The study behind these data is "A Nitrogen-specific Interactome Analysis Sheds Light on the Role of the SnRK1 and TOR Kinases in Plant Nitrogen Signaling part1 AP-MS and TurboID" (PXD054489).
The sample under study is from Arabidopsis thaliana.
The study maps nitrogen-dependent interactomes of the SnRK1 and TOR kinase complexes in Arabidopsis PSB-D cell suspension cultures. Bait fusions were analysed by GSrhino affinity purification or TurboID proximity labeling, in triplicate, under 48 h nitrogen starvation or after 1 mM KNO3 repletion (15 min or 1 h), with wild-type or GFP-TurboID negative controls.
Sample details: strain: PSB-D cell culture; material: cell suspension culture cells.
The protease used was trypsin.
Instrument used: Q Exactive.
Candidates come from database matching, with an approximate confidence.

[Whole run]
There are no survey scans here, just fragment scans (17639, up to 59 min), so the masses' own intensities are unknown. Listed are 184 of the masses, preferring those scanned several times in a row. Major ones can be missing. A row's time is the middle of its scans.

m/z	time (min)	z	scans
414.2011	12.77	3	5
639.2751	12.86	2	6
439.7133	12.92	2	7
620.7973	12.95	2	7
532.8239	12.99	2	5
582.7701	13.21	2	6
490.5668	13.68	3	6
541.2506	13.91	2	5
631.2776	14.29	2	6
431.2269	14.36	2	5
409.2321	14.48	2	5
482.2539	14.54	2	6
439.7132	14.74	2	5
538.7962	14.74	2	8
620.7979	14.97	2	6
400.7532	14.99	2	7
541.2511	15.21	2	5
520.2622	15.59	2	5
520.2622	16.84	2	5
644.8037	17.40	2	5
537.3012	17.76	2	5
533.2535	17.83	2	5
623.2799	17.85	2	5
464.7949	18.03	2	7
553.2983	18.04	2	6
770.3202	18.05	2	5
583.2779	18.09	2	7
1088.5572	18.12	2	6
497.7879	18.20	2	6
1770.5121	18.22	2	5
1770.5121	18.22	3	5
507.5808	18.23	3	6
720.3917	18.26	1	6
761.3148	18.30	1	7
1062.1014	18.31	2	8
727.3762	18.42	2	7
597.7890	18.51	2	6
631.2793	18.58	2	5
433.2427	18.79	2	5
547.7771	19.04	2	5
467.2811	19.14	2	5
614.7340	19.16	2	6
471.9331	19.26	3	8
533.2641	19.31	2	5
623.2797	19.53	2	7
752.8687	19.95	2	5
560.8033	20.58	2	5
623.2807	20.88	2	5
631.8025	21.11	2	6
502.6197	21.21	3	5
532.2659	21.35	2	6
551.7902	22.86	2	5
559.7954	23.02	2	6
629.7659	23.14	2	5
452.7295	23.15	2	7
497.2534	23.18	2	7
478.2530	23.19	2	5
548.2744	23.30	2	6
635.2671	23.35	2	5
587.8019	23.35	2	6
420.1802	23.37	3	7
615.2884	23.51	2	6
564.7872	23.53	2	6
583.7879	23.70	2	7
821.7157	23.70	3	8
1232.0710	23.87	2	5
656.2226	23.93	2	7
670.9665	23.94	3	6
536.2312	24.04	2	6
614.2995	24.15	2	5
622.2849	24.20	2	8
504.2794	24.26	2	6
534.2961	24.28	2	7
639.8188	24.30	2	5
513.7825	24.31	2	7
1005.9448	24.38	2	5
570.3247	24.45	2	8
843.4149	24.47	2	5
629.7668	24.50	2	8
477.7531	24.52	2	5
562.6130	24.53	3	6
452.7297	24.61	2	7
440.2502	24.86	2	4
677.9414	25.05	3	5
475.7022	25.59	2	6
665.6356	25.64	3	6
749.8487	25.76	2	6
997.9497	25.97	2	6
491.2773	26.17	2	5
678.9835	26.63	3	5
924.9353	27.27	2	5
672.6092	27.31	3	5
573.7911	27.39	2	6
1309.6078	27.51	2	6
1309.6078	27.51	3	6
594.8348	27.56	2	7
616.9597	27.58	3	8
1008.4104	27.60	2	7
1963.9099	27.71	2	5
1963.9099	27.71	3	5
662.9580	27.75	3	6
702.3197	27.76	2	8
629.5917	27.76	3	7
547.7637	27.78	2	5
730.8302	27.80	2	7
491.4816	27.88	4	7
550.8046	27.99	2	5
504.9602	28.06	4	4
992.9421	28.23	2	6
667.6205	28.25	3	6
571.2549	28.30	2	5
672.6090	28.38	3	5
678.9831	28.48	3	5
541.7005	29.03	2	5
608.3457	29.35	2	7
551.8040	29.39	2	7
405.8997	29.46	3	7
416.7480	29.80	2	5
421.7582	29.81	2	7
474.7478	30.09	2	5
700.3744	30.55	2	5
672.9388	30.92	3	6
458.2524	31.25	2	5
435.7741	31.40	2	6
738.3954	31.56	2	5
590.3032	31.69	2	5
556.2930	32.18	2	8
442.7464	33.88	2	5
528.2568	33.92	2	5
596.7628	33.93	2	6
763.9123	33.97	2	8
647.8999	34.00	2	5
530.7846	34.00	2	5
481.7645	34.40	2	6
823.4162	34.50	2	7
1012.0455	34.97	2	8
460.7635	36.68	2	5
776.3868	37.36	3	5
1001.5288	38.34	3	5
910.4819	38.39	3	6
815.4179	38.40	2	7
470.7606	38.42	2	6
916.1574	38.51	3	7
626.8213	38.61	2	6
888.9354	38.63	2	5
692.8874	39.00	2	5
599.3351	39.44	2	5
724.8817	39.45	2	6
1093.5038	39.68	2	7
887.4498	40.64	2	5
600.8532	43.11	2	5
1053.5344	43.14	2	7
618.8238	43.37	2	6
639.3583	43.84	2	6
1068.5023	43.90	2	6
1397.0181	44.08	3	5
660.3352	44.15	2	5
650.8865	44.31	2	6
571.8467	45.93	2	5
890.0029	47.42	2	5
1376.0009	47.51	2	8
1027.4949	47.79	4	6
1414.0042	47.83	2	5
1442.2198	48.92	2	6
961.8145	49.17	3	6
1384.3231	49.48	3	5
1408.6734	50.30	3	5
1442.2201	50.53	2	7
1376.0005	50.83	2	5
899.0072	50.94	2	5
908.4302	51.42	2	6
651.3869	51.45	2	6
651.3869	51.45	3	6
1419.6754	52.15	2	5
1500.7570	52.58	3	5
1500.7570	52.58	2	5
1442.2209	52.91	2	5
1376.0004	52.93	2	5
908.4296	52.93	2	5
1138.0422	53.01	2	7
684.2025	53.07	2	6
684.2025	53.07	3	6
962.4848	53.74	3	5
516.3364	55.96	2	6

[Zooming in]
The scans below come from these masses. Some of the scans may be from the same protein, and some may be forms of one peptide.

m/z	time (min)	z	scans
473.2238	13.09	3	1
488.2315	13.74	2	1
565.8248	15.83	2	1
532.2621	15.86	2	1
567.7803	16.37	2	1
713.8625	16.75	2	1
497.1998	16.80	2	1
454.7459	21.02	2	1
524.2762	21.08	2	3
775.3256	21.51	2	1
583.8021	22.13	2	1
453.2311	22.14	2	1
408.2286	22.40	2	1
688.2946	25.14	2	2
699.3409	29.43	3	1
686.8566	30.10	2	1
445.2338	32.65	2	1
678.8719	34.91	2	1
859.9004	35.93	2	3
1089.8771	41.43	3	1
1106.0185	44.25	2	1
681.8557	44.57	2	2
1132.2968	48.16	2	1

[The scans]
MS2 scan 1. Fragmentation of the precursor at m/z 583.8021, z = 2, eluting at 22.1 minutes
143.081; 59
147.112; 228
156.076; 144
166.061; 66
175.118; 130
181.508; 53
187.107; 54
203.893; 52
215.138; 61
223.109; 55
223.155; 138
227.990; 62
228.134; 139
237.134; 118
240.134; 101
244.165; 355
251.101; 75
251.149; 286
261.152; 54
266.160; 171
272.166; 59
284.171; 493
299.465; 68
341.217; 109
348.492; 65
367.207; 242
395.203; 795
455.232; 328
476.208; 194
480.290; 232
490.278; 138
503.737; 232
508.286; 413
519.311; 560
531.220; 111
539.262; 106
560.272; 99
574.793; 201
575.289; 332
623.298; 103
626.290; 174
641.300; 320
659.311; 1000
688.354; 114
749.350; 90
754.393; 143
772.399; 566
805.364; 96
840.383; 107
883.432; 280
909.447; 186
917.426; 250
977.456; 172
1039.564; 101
Interpreted peaks: y1 +K 147.11; y2 +H 284.17; y5 +PYD 659.31; y6 +L 772.40; y7 +H 909.45; y7 2+ 455.23; b4 395.20; b5 +L 508.29; b8 +PYD 883.43; y2-H2O 266.16; y5-H2O 641.30; y6-H2O 754.39; b3-H2O 240.13; b5-H2O 490.28; a4 367.21; a5 480.29; prec-H2O 2+ 574.79; prec-NH3 2+ 575.29; internal-SV 187.11; internal-HL-CO 223.16; internal-VH 237.13; internal-HL 251.15
Top candidate: ASVHLPYDHK
Confidence in the match: 0.99
Source protein: Translocon-associated protein subunit alpha (At2g21160, P45434)

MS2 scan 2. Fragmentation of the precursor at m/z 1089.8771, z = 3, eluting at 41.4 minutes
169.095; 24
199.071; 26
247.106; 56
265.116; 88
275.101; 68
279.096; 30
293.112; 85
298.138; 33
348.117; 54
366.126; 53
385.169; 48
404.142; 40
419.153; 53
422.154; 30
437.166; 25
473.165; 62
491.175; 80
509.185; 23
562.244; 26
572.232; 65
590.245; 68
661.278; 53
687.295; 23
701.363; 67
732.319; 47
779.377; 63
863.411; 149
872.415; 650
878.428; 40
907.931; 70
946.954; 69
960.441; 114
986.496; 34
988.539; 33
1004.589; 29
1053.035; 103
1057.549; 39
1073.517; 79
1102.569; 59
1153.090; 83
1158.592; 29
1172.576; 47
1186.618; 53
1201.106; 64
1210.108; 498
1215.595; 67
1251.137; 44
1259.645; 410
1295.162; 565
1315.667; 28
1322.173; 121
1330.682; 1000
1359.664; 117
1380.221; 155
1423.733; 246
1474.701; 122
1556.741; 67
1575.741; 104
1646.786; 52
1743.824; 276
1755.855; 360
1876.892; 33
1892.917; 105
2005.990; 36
Interpreted peaks: y6 701.36; y9 +SGD 960.44; y10 +I 1073.52; y11 +L 1186.62; y12 +E 1315.67; y16 1755.86; y16 2+ 878.43; y17 +H 1892.92; y17 2+ 946.95; y18 +L 2005.99; y19 2+ +V 1053.04; y20 2+ +V 1102.57; y21 2+ +T 1153.09; y22 2+ +N 1210.11; y23 2+ +V 1259.65; y24 2+ +A 1295.16; y25 2+ +A 1330.68; y26 2+ +V 1380.22; y27 2+ +S 1423.73; b2 +EY 293.11; b3 +E 422.15; b4 +S 509.19; y22-H2O 2+ 1201.11; y23-NH3 2+ 1251.14; y25-NH3 2+ 1322.17; b2-H2O 275.10; b3-H2O 404.14; b4-H2O 491.18; b5-H2O 590.25; b6-H2O 661.28; b7-H2O 732.32; a2 265.12
Top candidate: EYESVAAVNTVVLHPNQTELISGDQNGNIR
Confidence in the match: 0.99
Source protein: Target of rapamycin complex subunit LST8-1 (LST8-1, Q9LV27)

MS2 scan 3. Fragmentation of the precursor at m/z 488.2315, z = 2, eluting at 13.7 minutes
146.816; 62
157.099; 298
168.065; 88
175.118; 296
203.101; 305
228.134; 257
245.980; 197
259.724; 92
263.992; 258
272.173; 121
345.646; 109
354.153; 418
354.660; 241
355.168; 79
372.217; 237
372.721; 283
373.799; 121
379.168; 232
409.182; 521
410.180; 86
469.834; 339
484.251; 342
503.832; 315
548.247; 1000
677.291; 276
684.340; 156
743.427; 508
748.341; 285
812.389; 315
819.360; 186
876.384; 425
Interpreted peaks: y1 +R 175.12; y4 +PM[Oxidation]E 548.25; y5 +E 677.29; y7 +AA 819.36; y7 2+ 410.18; y8 +G 876.38; b2 +VG 157.10; b3 +A 228.13; y4-CH4SO 484.25; y8-CH4SO 812.39
Top candidate: VGAAEPM[Oxidation]ER
Confidence in the match: 0.99
Source protein: Uncharacterized protein (AXX17_At3g44550, A0A178V8C7)

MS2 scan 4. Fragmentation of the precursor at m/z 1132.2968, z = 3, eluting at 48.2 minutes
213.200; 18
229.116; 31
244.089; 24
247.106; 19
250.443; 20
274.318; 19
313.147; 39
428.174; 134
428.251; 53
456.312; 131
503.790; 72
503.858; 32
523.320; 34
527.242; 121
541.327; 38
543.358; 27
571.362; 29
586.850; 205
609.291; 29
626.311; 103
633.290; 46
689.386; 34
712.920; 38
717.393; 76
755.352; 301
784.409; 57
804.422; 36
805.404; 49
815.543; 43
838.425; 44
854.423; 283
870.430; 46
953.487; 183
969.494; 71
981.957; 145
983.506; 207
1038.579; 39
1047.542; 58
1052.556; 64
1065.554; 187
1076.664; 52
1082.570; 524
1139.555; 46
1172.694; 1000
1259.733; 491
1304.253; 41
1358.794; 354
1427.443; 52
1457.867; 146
Interpreted peaks: no assignments
Top candidate: unassigned

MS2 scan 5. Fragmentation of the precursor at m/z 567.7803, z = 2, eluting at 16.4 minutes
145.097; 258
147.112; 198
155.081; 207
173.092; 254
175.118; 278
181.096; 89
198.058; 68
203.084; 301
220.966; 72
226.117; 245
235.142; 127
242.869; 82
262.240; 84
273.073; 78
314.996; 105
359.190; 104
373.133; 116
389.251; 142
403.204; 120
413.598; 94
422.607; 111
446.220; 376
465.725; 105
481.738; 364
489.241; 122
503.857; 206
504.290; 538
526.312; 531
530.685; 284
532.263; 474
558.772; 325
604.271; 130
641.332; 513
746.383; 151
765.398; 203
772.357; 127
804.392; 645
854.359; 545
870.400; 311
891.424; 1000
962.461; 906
Interpreted peaks: y1 +R 175.12; y3 +TI 389.25; y4 +H 526.31; y5 +D 641.33; y6 +Y 804.39; y7 +S 891.42; y7 2+ 446.22; y8 +A 962.46; y8 2+ 481.74; y9 2+ +T 532.26; b2 +AT 173.09; b2-H2O 155.08; b3-H2O 226.12; a2 145.10; prec-H2O 2+ 558.77
Top candidate: ATASYDHTIR
Confidence in the match: 0.99
Source protein: Target of rapamycin complex subunit LST8-1 (LST8-1, Q9LV27)

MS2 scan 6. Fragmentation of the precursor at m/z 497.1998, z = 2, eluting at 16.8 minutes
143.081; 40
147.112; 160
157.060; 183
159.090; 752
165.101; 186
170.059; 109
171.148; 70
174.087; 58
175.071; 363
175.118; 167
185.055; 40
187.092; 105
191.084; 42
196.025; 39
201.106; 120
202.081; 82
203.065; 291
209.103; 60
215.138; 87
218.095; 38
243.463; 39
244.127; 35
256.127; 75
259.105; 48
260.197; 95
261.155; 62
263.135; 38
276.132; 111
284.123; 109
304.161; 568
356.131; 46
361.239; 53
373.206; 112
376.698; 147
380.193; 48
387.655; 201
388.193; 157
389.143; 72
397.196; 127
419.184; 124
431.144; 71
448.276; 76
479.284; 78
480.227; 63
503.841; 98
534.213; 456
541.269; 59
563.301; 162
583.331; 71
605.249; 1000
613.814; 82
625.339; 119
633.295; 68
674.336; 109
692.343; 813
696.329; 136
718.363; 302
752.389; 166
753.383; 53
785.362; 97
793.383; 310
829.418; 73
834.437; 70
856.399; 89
Interpreted peaks: y1 +R 175.12; y2 +E 304.16; y3 +D 419.18; y4 +D 534.21; y5 +A 605.25; b2 +SD 203.07; b3 +W 389.14; y6-NH3 2+ 387.66; b2-H2O 185.06; a2 175.07; immonium W 159.09
Top candidate: SDWADDER
Confidence in the match: 0.99
Source protein: Uncharacterized protein (AXX17_At3g44550, A0A178V8C7)

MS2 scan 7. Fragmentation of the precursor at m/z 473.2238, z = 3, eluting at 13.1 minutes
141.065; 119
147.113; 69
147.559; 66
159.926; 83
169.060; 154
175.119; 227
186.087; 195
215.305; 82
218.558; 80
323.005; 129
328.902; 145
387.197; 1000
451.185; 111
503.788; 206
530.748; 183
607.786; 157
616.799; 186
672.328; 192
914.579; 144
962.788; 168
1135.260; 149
Interpreted peaks: y1 +R 175.12; y3 +PD 387.20; y6 +GLD 672.33; y9 2+ +HNH 530.75; y11 2+ +AT 616.80; b2 +AN 186.09; y11-H2O 2+ 607.79; b2-NH3 169.06
Top candidate: ANATHNHGLDPDR
Confidence in the match: 0.90
Source protein: Large ribosomal subunit protein uL22c (At4g28355, Q8LDU0)

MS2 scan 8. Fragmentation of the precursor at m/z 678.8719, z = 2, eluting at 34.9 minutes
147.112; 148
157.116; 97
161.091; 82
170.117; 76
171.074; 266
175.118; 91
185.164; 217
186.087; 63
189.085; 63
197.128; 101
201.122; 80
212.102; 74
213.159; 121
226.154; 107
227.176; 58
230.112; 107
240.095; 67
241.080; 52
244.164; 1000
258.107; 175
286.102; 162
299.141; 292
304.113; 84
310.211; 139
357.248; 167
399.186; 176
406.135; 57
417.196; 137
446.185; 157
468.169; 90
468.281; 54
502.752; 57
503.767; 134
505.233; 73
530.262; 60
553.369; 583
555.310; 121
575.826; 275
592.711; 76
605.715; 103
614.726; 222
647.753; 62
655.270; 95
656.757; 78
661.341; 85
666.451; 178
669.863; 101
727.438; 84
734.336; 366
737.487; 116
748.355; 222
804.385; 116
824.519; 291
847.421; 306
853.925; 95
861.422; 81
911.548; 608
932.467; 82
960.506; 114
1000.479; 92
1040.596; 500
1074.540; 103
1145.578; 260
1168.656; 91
Interpreted peaks: y1 +K 147.11; y2 +P 244.16; y3 +I 357.25; y5 +PV 553.37; y6 +L 666.45; y7 +A 737.49; y8 +S 824.52; y9 +S 911.55; y10 +E 1040.60; y11 +Q 1168.66; b2 +ST 189.09; b4 +QE 446.19; b10 1000.48; y2-H2O 226.15; y11-H2O 2+ 575.83; b2-H2O 171.07; a2 161.09; prec-H2O 2+ 669.86; internal-VI-CO 185.16; internal-PV 197.13; internal-TQ-H2O 212.10; internal-VI 213.16; internal-TQ 230.11; internal-QE-H2O 240.10; internal-QE 258.11; internal-ESS-H2O 286.10; internal-ESS 304.11; internal-LPV 310.21
Top candidate: STQESSALPVIPK
Confidence in the match: 0.99
Source protein: Uncharacterized protein (AXX17_At3g44550, A0A178V8C7)

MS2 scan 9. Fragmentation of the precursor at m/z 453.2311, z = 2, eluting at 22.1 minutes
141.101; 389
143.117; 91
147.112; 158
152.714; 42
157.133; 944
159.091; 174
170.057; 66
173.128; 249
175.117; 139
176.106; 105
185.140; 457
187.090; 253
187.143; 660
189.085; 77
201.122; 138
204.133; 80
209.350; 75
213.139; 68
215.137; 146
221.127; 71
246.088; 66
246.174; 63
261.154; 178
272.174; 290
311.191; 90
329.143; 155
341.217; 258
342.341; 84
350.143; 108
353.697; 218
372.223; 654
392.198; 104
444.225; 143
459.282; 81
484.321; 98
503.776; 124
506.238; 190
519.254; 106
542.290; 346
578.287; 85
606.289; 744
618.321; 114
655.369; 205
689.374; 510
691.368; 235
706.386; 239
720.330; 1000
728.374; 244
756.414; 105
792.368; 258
Interpreted peaks: y1 +K 147.11; y2 +G 204.13; y4 +PA 372.22; y5 +M[Oxidation] 519.25; y6 +S 606.29; y7 +W 792.37; y6-CH4SO 542.29; y7-CH4SO 728.37; a2 272.17; prec-H2O 2+ 444.23; immonium W 159.09
Top candidate: LWSM[Oxidation]PAGK
Confidence in the match: 0.99
Source protein: Target of rapamycin complex subunit LST8-1 (LST8-1, Q9LV27)

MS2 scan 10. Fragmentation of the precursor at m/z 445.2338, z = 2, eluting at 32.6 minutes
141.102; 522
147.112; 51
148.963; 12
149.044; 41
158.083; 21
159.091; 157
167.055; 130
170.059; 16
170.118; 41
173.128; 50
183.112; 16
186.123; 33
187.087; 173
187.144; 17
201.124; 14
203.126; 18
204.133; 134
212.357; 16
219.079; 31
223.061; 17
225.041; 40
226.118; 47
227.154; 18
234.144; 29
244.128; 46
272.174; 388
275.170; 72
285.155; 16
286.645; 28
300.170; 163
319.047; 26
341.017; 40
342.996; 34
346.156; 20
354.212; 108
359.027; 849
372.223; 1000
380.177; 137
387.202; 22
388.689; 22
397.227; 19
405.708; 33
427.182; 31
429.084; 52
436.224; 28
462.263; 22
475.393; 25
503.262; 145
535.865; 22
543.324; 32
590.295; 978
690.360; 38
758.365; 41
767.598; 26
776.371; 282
Relative to scan 9, the neutral mass is about 15.99 Da lighter. Recurring here: scan 9's y1, y2 and y4. Shifted by that mass: scan 9's y5 to 503.26, y6 to 590.30, y7 to 776.37.
Interpreted peaks: y1 +K 147.11; y2 +G 204.13; y3 +A 275.17; y4 +P 372.22; y5 +M 503.26; y6 +S 590.30; y7 +W 776.37; y7 2+ 388.69; b2 +LW 300.17; b3 +S 387.20; y2-H2O 186.12; y4-H2O 354.21; y6-H2O 2+ 286.65; y7-H2O 758.37; y7-NH3 2+ 380.18; a2 272.17; prec-H2O 2+ 436.22; internal-SM 219.08; internal-PAG 226.12; immonium W 159.09
Top candidate: LWSMPAGK
Confidence in the match: 0.99
Source protein: Target of rapamycin complex subunit LST8-1 (LST8-1, Q9LV27)

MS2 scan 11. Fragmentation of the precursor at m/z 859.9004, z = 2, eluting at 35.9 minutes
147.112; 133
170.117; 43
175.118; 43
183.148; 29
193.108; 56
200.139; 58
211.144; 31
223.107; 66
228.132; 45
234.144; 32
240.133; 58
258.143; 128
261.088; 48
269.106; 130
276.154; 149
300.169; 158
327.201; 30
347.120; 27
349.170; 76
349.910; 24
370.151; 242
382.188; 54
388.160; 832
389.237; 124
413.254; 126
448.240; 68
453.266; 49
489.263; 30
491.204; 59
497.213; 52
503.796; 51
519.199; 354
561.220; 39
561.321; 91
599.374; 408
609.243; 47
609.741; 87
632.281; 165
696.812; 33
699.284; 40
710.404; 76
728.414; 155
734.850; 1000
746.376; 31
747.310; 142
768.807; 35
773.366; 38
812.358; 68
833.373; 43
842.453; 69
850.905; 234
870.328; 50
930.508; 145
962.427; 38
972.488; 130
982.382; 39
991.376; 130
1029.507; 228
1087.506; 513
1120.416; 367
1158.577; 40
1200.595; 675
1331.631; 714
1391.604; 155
Interpreted peaks: y1 +K 147.11; y2 +E 276.15; y3 +L 389.24; y5 +PL 599.37; y6 +E 728.41; y8 +ED 972.49; y9 +D 1087.51; y10 +I 1200.60; y11 +M 1331.63; y12 2+ +H 734.85; b3 +SYH 388.16; b4 +M 519.20; b5 +I 632.28; b6 +D 747.31; b8 +ED 991.38; b9 +E 1120.42; b10 2+ +P 609.24; y2-H2O 258.14; y6-H2O 710.40; b3-H2O 370.15; a2 223.11; a4 491.20; internal-PL-CO 183.15; internal-PL 211.14; internal-HM 269.11; internal-HMI 382.19; internal-EPLL 453.27; internal-HMID 497.21
Top candidate: SYHMIDEDEPLLEK
Confidence in the match: 0.99
Source protein: Nucleosome assembly protein 1;1 (NAP1;1, Q9SZI2)

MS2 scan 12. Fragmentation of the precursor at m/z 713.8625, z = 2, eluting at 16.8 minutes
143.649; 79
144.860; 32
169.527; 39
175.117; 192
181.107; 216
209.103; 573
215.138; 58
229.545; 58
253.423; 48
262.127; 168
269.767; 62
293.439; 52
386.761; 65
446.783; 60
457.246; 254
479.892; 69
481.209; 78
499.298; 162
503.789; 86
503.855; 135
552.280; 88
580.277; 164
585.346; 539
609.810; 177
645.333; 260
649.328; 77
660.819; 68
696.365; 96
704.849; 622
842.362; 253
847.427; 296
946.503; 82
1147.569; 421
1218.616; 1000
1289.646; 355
Interpreted peaks: y1 +R 175.12; y4 +PGQ 457.25; y5 +K 585.35; y7 +FD 847.43; y8 +V 946.50; y10 +SN 1147.57; y11 +A 1218.62; y11 2+ 609.81; y12 +A 1289.65; y12 2+ 645.33; b2 +HA 209.10; b5 +ASN 481.21; b6 +V 580.28; b8 +FD 842.36; b3-H2O 262.13; a2 181.11; a6 552.28; prec-H2O 2+ 704.85
Top candidate: HAASNVFDKPGQR
Confidence in the match: 0.99
Source protein: Uncharacterized protein (AXX17_At3g44550, A0A178V8C7)

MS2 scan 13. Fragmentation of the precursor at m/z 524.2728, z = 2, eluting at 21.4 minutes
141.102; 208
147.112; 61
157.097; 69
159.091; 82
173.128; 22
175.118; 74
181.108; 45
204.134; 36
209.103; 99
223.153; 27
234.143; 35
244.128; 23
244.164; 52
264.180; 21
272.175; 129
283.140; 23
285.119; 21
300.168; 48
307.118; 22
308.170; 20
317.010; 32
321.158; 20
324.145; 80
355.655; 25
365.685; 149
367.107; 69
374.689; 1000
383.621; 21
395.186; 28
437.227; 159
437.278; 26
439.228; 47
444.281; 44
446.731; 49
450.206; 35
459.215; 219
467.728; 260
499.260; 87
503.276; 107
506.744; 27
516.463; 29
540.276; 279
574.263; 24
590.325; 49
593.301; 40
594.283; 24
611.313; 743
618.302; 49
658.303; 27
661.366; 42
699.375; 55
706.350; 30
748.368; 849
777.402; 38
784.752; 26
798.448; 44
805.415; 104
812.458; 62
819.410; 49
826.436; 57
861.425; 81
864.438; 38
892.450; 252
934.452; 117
Interpreted peaks: y1 +R 175.12; y3 +TY 439.23; y4 +T 540.28; y5 +A 611.31; y6 +H 748.37; y6 2+ 374.69; y7 +W 934.45; y7 2+ 467.73; b2 +IW 300.17; b3 +H 437.23; y2-NH3 321.16; y5-H2O 593.30; y5-NH3 594.28; y6-H2O 2+ 365.69; y7-NH3 2+ 459.22; a2 272.18; internal-HA-CO 181.11; internal-HA 209.10; internal-WH 324.15; immonium W 159.09
Top candidate: IWHATTYR
Confidence in the match: 0.99
Source protein: Coatomer subunit beta'-2 (At1g52360, Q9C827) (or a close relative)

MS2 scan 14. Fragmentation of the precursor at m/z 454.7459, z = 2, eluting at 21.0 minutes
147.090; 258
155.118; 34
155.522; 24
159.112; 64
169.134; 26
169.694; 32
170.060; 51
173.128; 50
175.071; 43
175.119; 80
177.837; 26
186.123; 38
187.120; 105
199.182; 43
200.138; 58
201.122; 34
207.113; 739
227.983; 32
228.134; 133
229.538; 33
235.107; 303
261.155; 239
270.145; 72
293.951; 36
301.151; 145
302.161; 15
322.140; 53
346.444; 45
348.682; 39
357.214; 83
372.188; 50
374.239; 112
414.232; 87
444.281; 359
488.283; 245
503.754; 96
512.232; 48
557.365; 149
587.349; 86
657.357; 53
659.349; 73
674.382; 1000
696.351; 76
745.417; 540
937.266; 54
Interpreted peaks: y2 +NK 261.16; y3 +L 374.24; y4 +N 488.28; y5 +V 587.35; y6 +S 674.38; y7 +A 745.42; b2 +YA 235.11; b3 +S 322.14; y3-NH3 357.21; y6-NH3 657.36; a2 207.11; internal-NL-CO 200.14; internal-NL 228.13; internal-SVN 301.15; internal-ASVN 372.19; internal-SVNL 414.23
Top candidate: YASVNLNK
Confidence in the match: 0.99
Source protein: Uncharacterized protein (AXX17_At3g44550, A0A178V8C7)

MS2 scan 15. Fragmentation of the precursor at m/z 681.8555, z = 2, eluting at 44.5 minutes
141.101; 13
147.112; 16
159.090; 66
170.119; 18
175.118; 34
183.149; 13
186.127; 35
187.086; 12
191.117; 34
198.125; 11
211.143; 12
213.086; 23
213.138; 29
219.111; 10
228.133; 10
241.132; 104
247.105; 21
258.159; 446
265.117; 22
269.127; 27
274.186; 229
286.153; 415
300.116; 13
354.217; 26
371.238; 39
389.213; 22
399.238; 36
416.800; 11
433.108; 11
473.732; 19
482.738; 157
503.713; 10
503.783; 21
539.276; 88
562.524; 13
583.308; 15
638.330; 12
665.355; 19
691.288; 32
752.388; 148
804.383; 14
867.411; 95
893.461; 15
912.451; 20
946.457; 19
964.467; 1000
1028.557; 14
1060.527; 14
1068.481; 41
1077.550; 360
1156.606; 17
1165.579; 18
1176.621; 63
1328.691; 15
Interpreted peaks: y1 +R 175.12; y2 +V 274.19; y3 +D 389.21; y5 +YL 665.36; y6 +S 752.39; y7 +D 867.41; y8 +P 964.47; y8 2+ 482.74; y9 +L 1077.55; y9 2+ 539.28; y10 +V 1176.62; b2 +WV 286.15; b3 +L 399.24; y8-H2O 946.46; y8-H2O 2+ 473.73; y9-NH3 1060.53; a2 258.16; a3 371.24; internal-LP-CO 183.15; internal-LP 211.14; internal-PD 213.09; internal-PDS 300.12; internal-PDSYLD 691.29; immonium W 159.09
Top candidate: WVLPDSYLDVR
Confidence in the match: 0.99
Source protein: Multiple organellar RNA editing factor 8, chloroplastic/mitochondrial (MORF8, Q9LKA5)

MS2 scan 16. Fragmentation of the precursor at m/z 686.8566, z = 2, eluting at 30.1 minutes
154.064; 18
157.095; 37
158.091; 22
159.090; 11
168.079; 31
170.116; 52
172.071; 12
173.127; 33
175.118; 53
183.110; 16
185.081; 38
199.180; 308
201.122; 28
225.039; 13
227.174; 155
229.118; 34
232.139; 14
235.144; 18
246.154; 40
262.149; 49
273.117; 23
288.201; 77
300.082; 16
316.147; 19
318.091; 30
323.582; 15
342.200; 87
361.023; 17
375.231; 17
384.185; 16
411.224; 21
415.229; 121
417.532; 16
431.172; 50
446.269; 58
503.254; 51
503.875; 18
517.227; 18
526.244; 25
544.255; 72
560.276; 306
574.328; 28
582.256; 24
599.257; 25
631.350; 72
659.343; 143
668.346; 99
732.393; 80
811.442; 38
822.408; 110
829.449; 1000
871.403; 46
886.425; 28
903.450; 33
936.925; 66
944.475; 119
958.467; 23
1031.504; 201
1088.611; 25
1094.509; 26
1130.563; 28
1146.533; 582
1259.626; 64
Interpreted peaks: y1 +R 175.12; y2 +S 262.15; y3 +L 375.23; y4 +A 446.27; y5 +Q 574.33; y6 +G 631.35; y7 +T 732.39; y8 +P 829.45; y8 2+ 415.23; y9 +D 944.48; y10 +S 1031.50; y11 +D 1146.53; y12 +L 1259.63; b2 +IL 227.17; b3 +D 342.20; b5 +SD 544.26; y1-NH3 158.09; y8-H2O 811.44; b4-H2O 411.22; b5-H2O 526.24; a2 199.18; internal-LS-CO 173.13; internal-LS-H2O 183.11; internal-LS 201.12; internal-LD 229.12; internal-DSD-H2O 300.08; internal-LDS 316.15; internal-DSD 318.09; internal-PTGQ 384.19; internal-LDSD 431.17
Top candidate: ILDSDPTGQALSR
Confidence in the match: 0.99
Source protein: hypothetical protein (AT9943_LOCUS19399, A0A7G2F951)

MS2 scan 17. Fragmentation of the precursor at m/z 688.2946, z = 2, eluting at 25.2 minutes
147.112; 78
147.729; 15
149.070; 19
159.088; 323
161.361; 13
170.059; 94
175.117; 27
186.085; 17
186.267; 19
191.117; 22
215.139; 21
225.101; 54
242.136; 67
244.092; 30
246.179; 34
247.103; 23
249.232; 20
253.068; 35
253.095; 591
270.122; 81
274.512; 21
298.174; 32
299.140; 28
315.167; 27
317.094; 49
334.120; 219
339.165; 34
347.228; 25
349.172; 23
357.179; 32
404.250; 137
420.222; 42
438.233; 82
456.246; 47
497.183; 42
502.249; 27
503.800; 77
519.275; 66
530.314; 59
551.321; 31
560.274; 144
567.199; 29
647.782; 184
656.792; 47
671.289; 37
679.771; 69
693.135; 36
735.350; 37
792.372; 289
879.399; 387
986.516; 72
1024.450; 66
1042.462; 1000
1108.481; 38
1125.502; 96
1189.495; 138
Interpreted peaks: y1 +K 147.11; y2 +V 246.18; y3 +T 347.23; y4 +G 404.25; y5 +D 519.28; y7 +SE 735.35; y8 +G 792.37; y9 +S 879.40; y10 +Y 1042.46; y11 +M[Oxidation] 1189.50; b2 +WM[Oxidation] 334.12; b3 +Y 497.18; y5-NH3 502.25; y10-H2O 1024.45; y11-CH4SO 1125.50; b2-CH4SO 270.12; prec-NH3 2+ 679.77
Top candidate: WM[Oxidation]YSGSEDGTVK
Confidence in the match: 0.99
Source protein: Target of rapamycin complex subunit LST8-1 (LST8-1, Q9LV27)

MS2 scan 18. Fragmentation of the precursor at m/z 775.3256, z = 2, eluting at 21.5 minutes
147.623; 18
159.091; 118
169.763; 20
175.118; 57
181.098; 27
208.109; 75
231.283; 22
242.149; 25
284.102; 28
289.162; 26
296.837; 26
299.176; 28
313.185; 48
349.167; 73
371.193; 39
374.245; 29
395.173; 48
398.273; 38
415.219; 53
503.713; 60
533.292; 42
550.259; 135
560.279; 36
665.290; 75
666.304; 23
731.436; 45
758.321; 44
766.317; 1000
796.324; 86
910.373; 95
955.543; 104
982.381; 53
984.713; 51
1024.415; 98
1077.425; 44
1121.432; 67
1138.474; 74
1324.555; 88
Interpreted peaks: y1 +R 175.12; y2 +N 289.16; y5 +SSS 550.26; y6 +D 665.29; y7 +M 796.32; y8 +N 910.37; y9 +N 1024.42; y10 +N 1138.47; y11 +W 1324.56; y9-H2O 2+ 503.71; y10-NH3 1121.43; b2-H2O 208.11; b3-NH3 395.17; b8-H2O 982.38; prec-H2O 2+ 766.32; immonium W 159.09
Top candidate: QPWNNNMDSSSNR
Confidence in the match: 0.99
Source protein: Uncharacterized protein (AXX17_At3g44550, A0A178V8C7)

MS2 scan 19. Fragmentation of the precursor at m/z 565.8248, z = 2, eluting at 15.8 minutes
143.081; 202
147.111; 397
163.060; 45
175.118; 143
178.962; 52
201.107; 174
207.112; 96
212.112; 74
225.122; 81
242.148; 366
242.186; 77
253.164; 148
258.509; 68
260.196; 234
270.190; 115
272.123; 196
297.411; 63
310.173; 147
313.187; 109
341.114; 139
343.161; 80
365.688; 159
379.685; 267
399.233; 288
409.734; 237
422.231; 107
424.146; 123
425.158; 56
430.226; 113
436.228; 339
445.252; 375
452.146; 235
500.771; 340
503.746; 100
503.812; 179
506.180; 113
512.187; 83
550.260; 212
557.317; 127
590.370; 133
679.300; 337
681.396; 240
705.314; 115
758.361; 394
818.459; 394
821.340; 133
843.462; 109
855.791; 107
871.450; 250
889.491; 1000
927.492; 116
Interpreted peaks: y1 +K 147.11; y2 +L 260.20; y6 681.40; y7 +H 818.46; y7 2+ 409.73; y8 +A 889.49; y8 2+ 445.25; b2 +LQ 242.15; b3 +A 313.19; b7 758.36; b7 2+ 379.69; b8 +I 871.45; b8 2+ 436.23; y2-H2O 242.19; y9-NH3 2+ 500.77; b2-NH3 225.12; prec-NH3 2+ 557.32
Top candidate: LQAHNGHILK
Confidence in the match: 0.99
Source protein: Target of rapamycin complex subunit LST8-1 (LST8-1, Q9LV27)

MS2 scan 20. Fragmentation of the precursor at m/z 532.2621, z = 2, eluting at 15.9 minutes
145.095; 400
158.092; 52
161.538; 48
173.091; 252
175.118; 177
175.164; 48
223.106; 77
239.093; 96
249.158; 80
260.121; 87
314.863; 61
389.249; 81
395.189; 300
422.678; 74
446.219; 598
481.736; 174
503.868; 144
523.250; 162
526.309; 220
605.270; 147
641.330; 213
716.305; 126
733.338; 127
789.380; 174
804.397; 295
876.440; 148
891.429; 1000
Against scan 5, the neutral mass is about 71.04 Da lighter. The peaks in common include that scan's y1, y3, y4, y5, y6, y7, y7 2+ and y8 2+.
Interpreted peaks: y1 +R 175.12; y3 +TI 389.25; y4 +H 526.31; y5 +D 641.33; y6 +Y 804.40; y7 +S 891.43; y7 2+ 446.22; y8 2+ +A 481.74; b2 +TA 173.09; b3 +S 260.12; y1-NH3 158.09; a2 145.10; prec-H2O 2+ 523.25
Top candidate: TASYDHTIR
Confidence in the match: 0.99
Source protein: Target of rapamycin complex subunit LST8-1 (LST8-1, Q9LV27)

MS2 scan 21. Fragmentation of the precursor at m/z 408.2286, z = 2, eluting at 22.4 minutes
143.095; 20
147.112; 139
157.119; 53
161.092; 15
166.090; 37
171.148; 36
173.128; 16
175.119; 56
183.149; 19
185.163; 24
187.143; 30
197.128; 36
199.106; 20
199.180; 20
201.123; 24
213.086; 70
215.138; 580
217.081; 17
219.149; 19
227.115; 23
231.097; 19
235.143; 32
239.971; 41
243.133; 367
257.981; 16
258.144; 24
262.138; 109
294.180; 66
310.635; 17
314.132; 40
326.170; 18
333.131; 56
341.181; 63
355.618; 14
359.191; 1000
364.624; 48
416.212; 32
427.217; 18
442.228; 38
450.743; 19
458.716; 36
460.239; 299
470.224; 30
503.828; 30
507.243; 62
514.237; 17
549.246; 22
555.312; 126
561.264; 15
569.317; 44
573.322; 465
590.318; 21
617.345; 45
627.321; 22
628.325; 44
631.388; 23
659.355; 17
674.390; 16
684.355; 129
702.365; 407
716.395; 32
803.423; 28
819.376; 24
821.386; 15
Interpreted peaks: y1 +K 147.11; y2 +D 262.14; y3 +P 359.19; y4 +T 460.24; y5 +I 573.32; y6 +E 702.37; b2 +LE 243.13; y3-H2O 341.18; y4-H2O 442.23; y5-H2O 555.31; y6-H2O 684.36; a2 215.14; internal-TP 199.11; internal-PD 213.09; internal-TPD 314.13; internal-ITPD 427.22
Top candidate: LEITPDK
Confidence in the match: 0.99
Source protein: Target of rapamycin complex subunit LST8-1 (LST8-1, Q9LV27)

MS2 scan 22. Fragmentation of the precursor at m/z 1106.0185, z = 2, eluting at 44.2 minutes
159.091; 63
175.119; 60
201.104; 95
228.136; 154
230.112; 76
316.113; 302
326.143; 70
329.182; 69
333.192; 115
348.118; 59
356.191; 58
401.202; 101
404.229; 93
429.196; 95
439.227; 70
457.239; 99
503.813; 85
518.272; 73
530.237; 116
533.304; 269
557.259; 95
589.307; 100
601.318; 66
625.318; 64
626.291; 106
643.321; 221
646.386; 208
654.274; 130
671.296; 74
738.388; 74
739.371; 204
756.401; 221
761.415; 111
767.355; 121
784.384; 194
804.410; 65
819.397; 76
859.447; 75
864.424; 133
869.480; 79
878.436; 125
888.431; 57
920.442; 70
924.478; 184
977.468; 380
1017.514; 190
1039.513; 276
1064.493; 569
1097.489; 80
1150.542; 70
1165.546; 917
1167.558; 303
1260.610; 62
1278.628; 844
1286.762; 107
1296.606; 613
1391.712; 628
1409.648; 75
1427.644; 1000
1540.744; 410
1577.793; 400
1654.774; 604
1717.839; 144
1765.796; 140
Interpreted peaks: y1 +R 175.12; y5 533.30; y6 +I 646.39; y7 +D 761.42; y8 +Y 924.48; y9 +D 1039.51; y10 +Q 1167.56; y11 +E 1296.61; y12 +M 1427.64; y14 +NL 1654.77; b3 +AED 316.11; b4 +L 429.20; b5 +Q 557.26; b6 +N 671.30; b7 +L 784.38; y10-NH3 1150.54; y12-H2O 1409.65; y15-NH3 1765.80; b6-NH3 654.27; b7-NH3 767.36; a4 401.20; internal-NL 228.14; internal-LQN 356.19
Top candidate: AEDLQNLMEQDYDIGSTIR
Confidence in the match: 0.99
Source protein: Nucleosome assembly protein 1;1 (NAP1;1, Q9SZI2)

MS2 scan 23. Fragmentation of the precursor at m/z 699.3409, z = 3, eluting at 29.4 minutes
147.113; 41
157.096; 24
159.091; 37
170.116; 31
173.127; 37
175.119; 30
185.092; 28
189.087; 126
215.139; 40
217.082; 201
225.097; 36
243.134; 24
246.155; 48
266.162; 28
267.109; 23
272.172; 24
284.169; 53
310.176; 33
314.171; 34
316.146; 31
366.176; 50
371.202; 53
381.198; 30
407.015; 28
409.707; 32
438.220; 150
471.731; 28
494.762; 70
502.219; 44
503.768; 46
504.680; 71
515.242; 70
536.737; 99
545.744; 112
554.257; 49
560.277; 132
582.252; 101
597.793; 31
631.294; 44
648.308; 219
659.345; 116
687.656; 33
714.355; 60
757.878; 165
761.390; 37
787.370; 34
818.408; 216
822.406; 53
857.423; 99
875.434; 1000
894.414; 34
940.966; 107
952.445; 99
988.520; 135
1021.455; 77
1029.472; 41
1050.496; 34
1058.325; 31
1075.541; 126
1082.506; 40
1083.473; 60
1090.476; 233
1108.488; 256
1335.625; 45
Interpreted peaks: y1 +K 147.11; y2 +H 284.17; y3 +S 371.20; y5 +NY 648.31; y6 +I 761.39; y6 2+ 381.20; y7 +G 818.41; y7 2+ 409.71; y8 +G 875.43; y8 2+ 438.22; y9 +I 988.52; y9 2+ 494.76; y10 +S 1075.54; y15 2+ 757.88; b2 +SE 217.08; b3 +V 316.15; b5 +EH 582.25; b10 1021.46; b11 +S 1108.49; b14 +IGG 1335.63; y2-H2O 266.16; y8-H2O 857.42; b10-H2O 2+ 502.22; b11-H2O 1090.48; b11-H2O 2+ 545.74; a2 189.09; a5 554.26; internal-PS-CO 157.10; internal-PS 185.09; internal-SH 225.10; internal-EH 267.11; internal-VEH 366.18
Top candidate: SEVEHPGPSTSIGGINYSHK
Confidence in the match: 0.99
Source protein: Uncharacterized protein (AXX17_At3g44550, A0A178V8C7)

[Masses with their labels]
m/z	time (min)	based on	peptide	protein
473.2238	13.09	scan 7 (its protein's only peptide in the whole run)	ANATHNHGLDPDR	Large ribosomal subunit protein uL22c (Q8LDU0) (rests on one peptide)
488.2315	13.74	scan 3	VGAAEPM[Oxidation]ER	Uncharacterized protein (A0A178V8C7)
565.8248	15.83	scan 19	LQAHNGHILK	LST8-1
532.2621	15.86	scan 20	TASYDHTIR	LST8-1
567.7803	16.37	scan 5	ATASYDHTIR	LST8-1
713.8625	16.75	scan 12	HAASNVFDKPGQR	Uncharacterized protein (A0A178V8C7)
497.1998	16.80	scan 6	SDWADDER	Uncharacterized protein (A0A178V8C7)
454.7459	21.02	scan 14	YASVNLNK	Uncharacterized protein (A0A178V8C7)
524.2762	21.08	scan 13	IWHATTYR	At1g52360 (or a close relative)
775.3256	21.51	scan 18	QPWNNNMDSSSNR	Uncharacterized protein (A0A178V8C7)
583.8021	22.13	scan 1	ASVHLPYDHK	At2g21160
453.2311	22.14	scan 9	LWSM[Oxidation]PAGK	LST8-1
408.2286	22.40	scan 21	LEITPDK	LST8-1
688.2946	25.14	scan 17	WM[Oxidation]YSGSEDGTVK	LST8-1
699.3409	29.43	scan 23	SEVEHPGPSTSIGGINYSHK	Uncharacterized protein (A0A178V8C7)
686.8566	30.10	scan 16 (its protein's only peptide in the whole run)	ILDSDPTGQALSR	hypothetical protein (A0A7G2F951) (rests on one peptide)
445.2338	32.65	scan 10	LWSMPAGK	LST8-1
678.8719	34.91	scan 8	STQESSALPVIPK	Uncharacterized protein (A0A178V8C7)
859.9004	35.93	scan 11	SYHMIDEDEPLLEK	NAP1;1
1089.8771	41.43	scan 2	EYESVAAVNTVVLHPNQTELISGDQNGNIR	LST8-1
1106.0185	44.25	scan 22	AEDLQNLMEQDYDIGSTIR	NAP1;1
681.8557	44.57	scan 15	WVLPDSYLDVR	MORF8
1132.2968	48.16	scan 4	unlabelled	-

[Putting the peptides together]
- Scans 2, 5, 9, 10, 17, 19, 20 and 21: 7 peptides of Target of rapamycin complex subunit LST8-1 (LST8-1, Q9LV27). These scans cover residues 9-18, 41-47, 92-103, 115-144, 207-216 and 279-286 of its 305 residues.
- Scans 3, 6, 8, 12, 14, 18 and 23: 7 peptides of Uncharacterized protein (AXX17_At3g44550, A0A178V8C7). These scans cover residues 19-26, 158-166, 282-289, 326-338, 422-434, 846-865 and 1609-1621 of its 2221 residues.
- Scans 11 and 22: 2 peptides of Nucleosome assembly protein 1;1 (NAP1;1, Q9SZI2). These scans cover residues 190-203 and 266-284 of its 372 residues.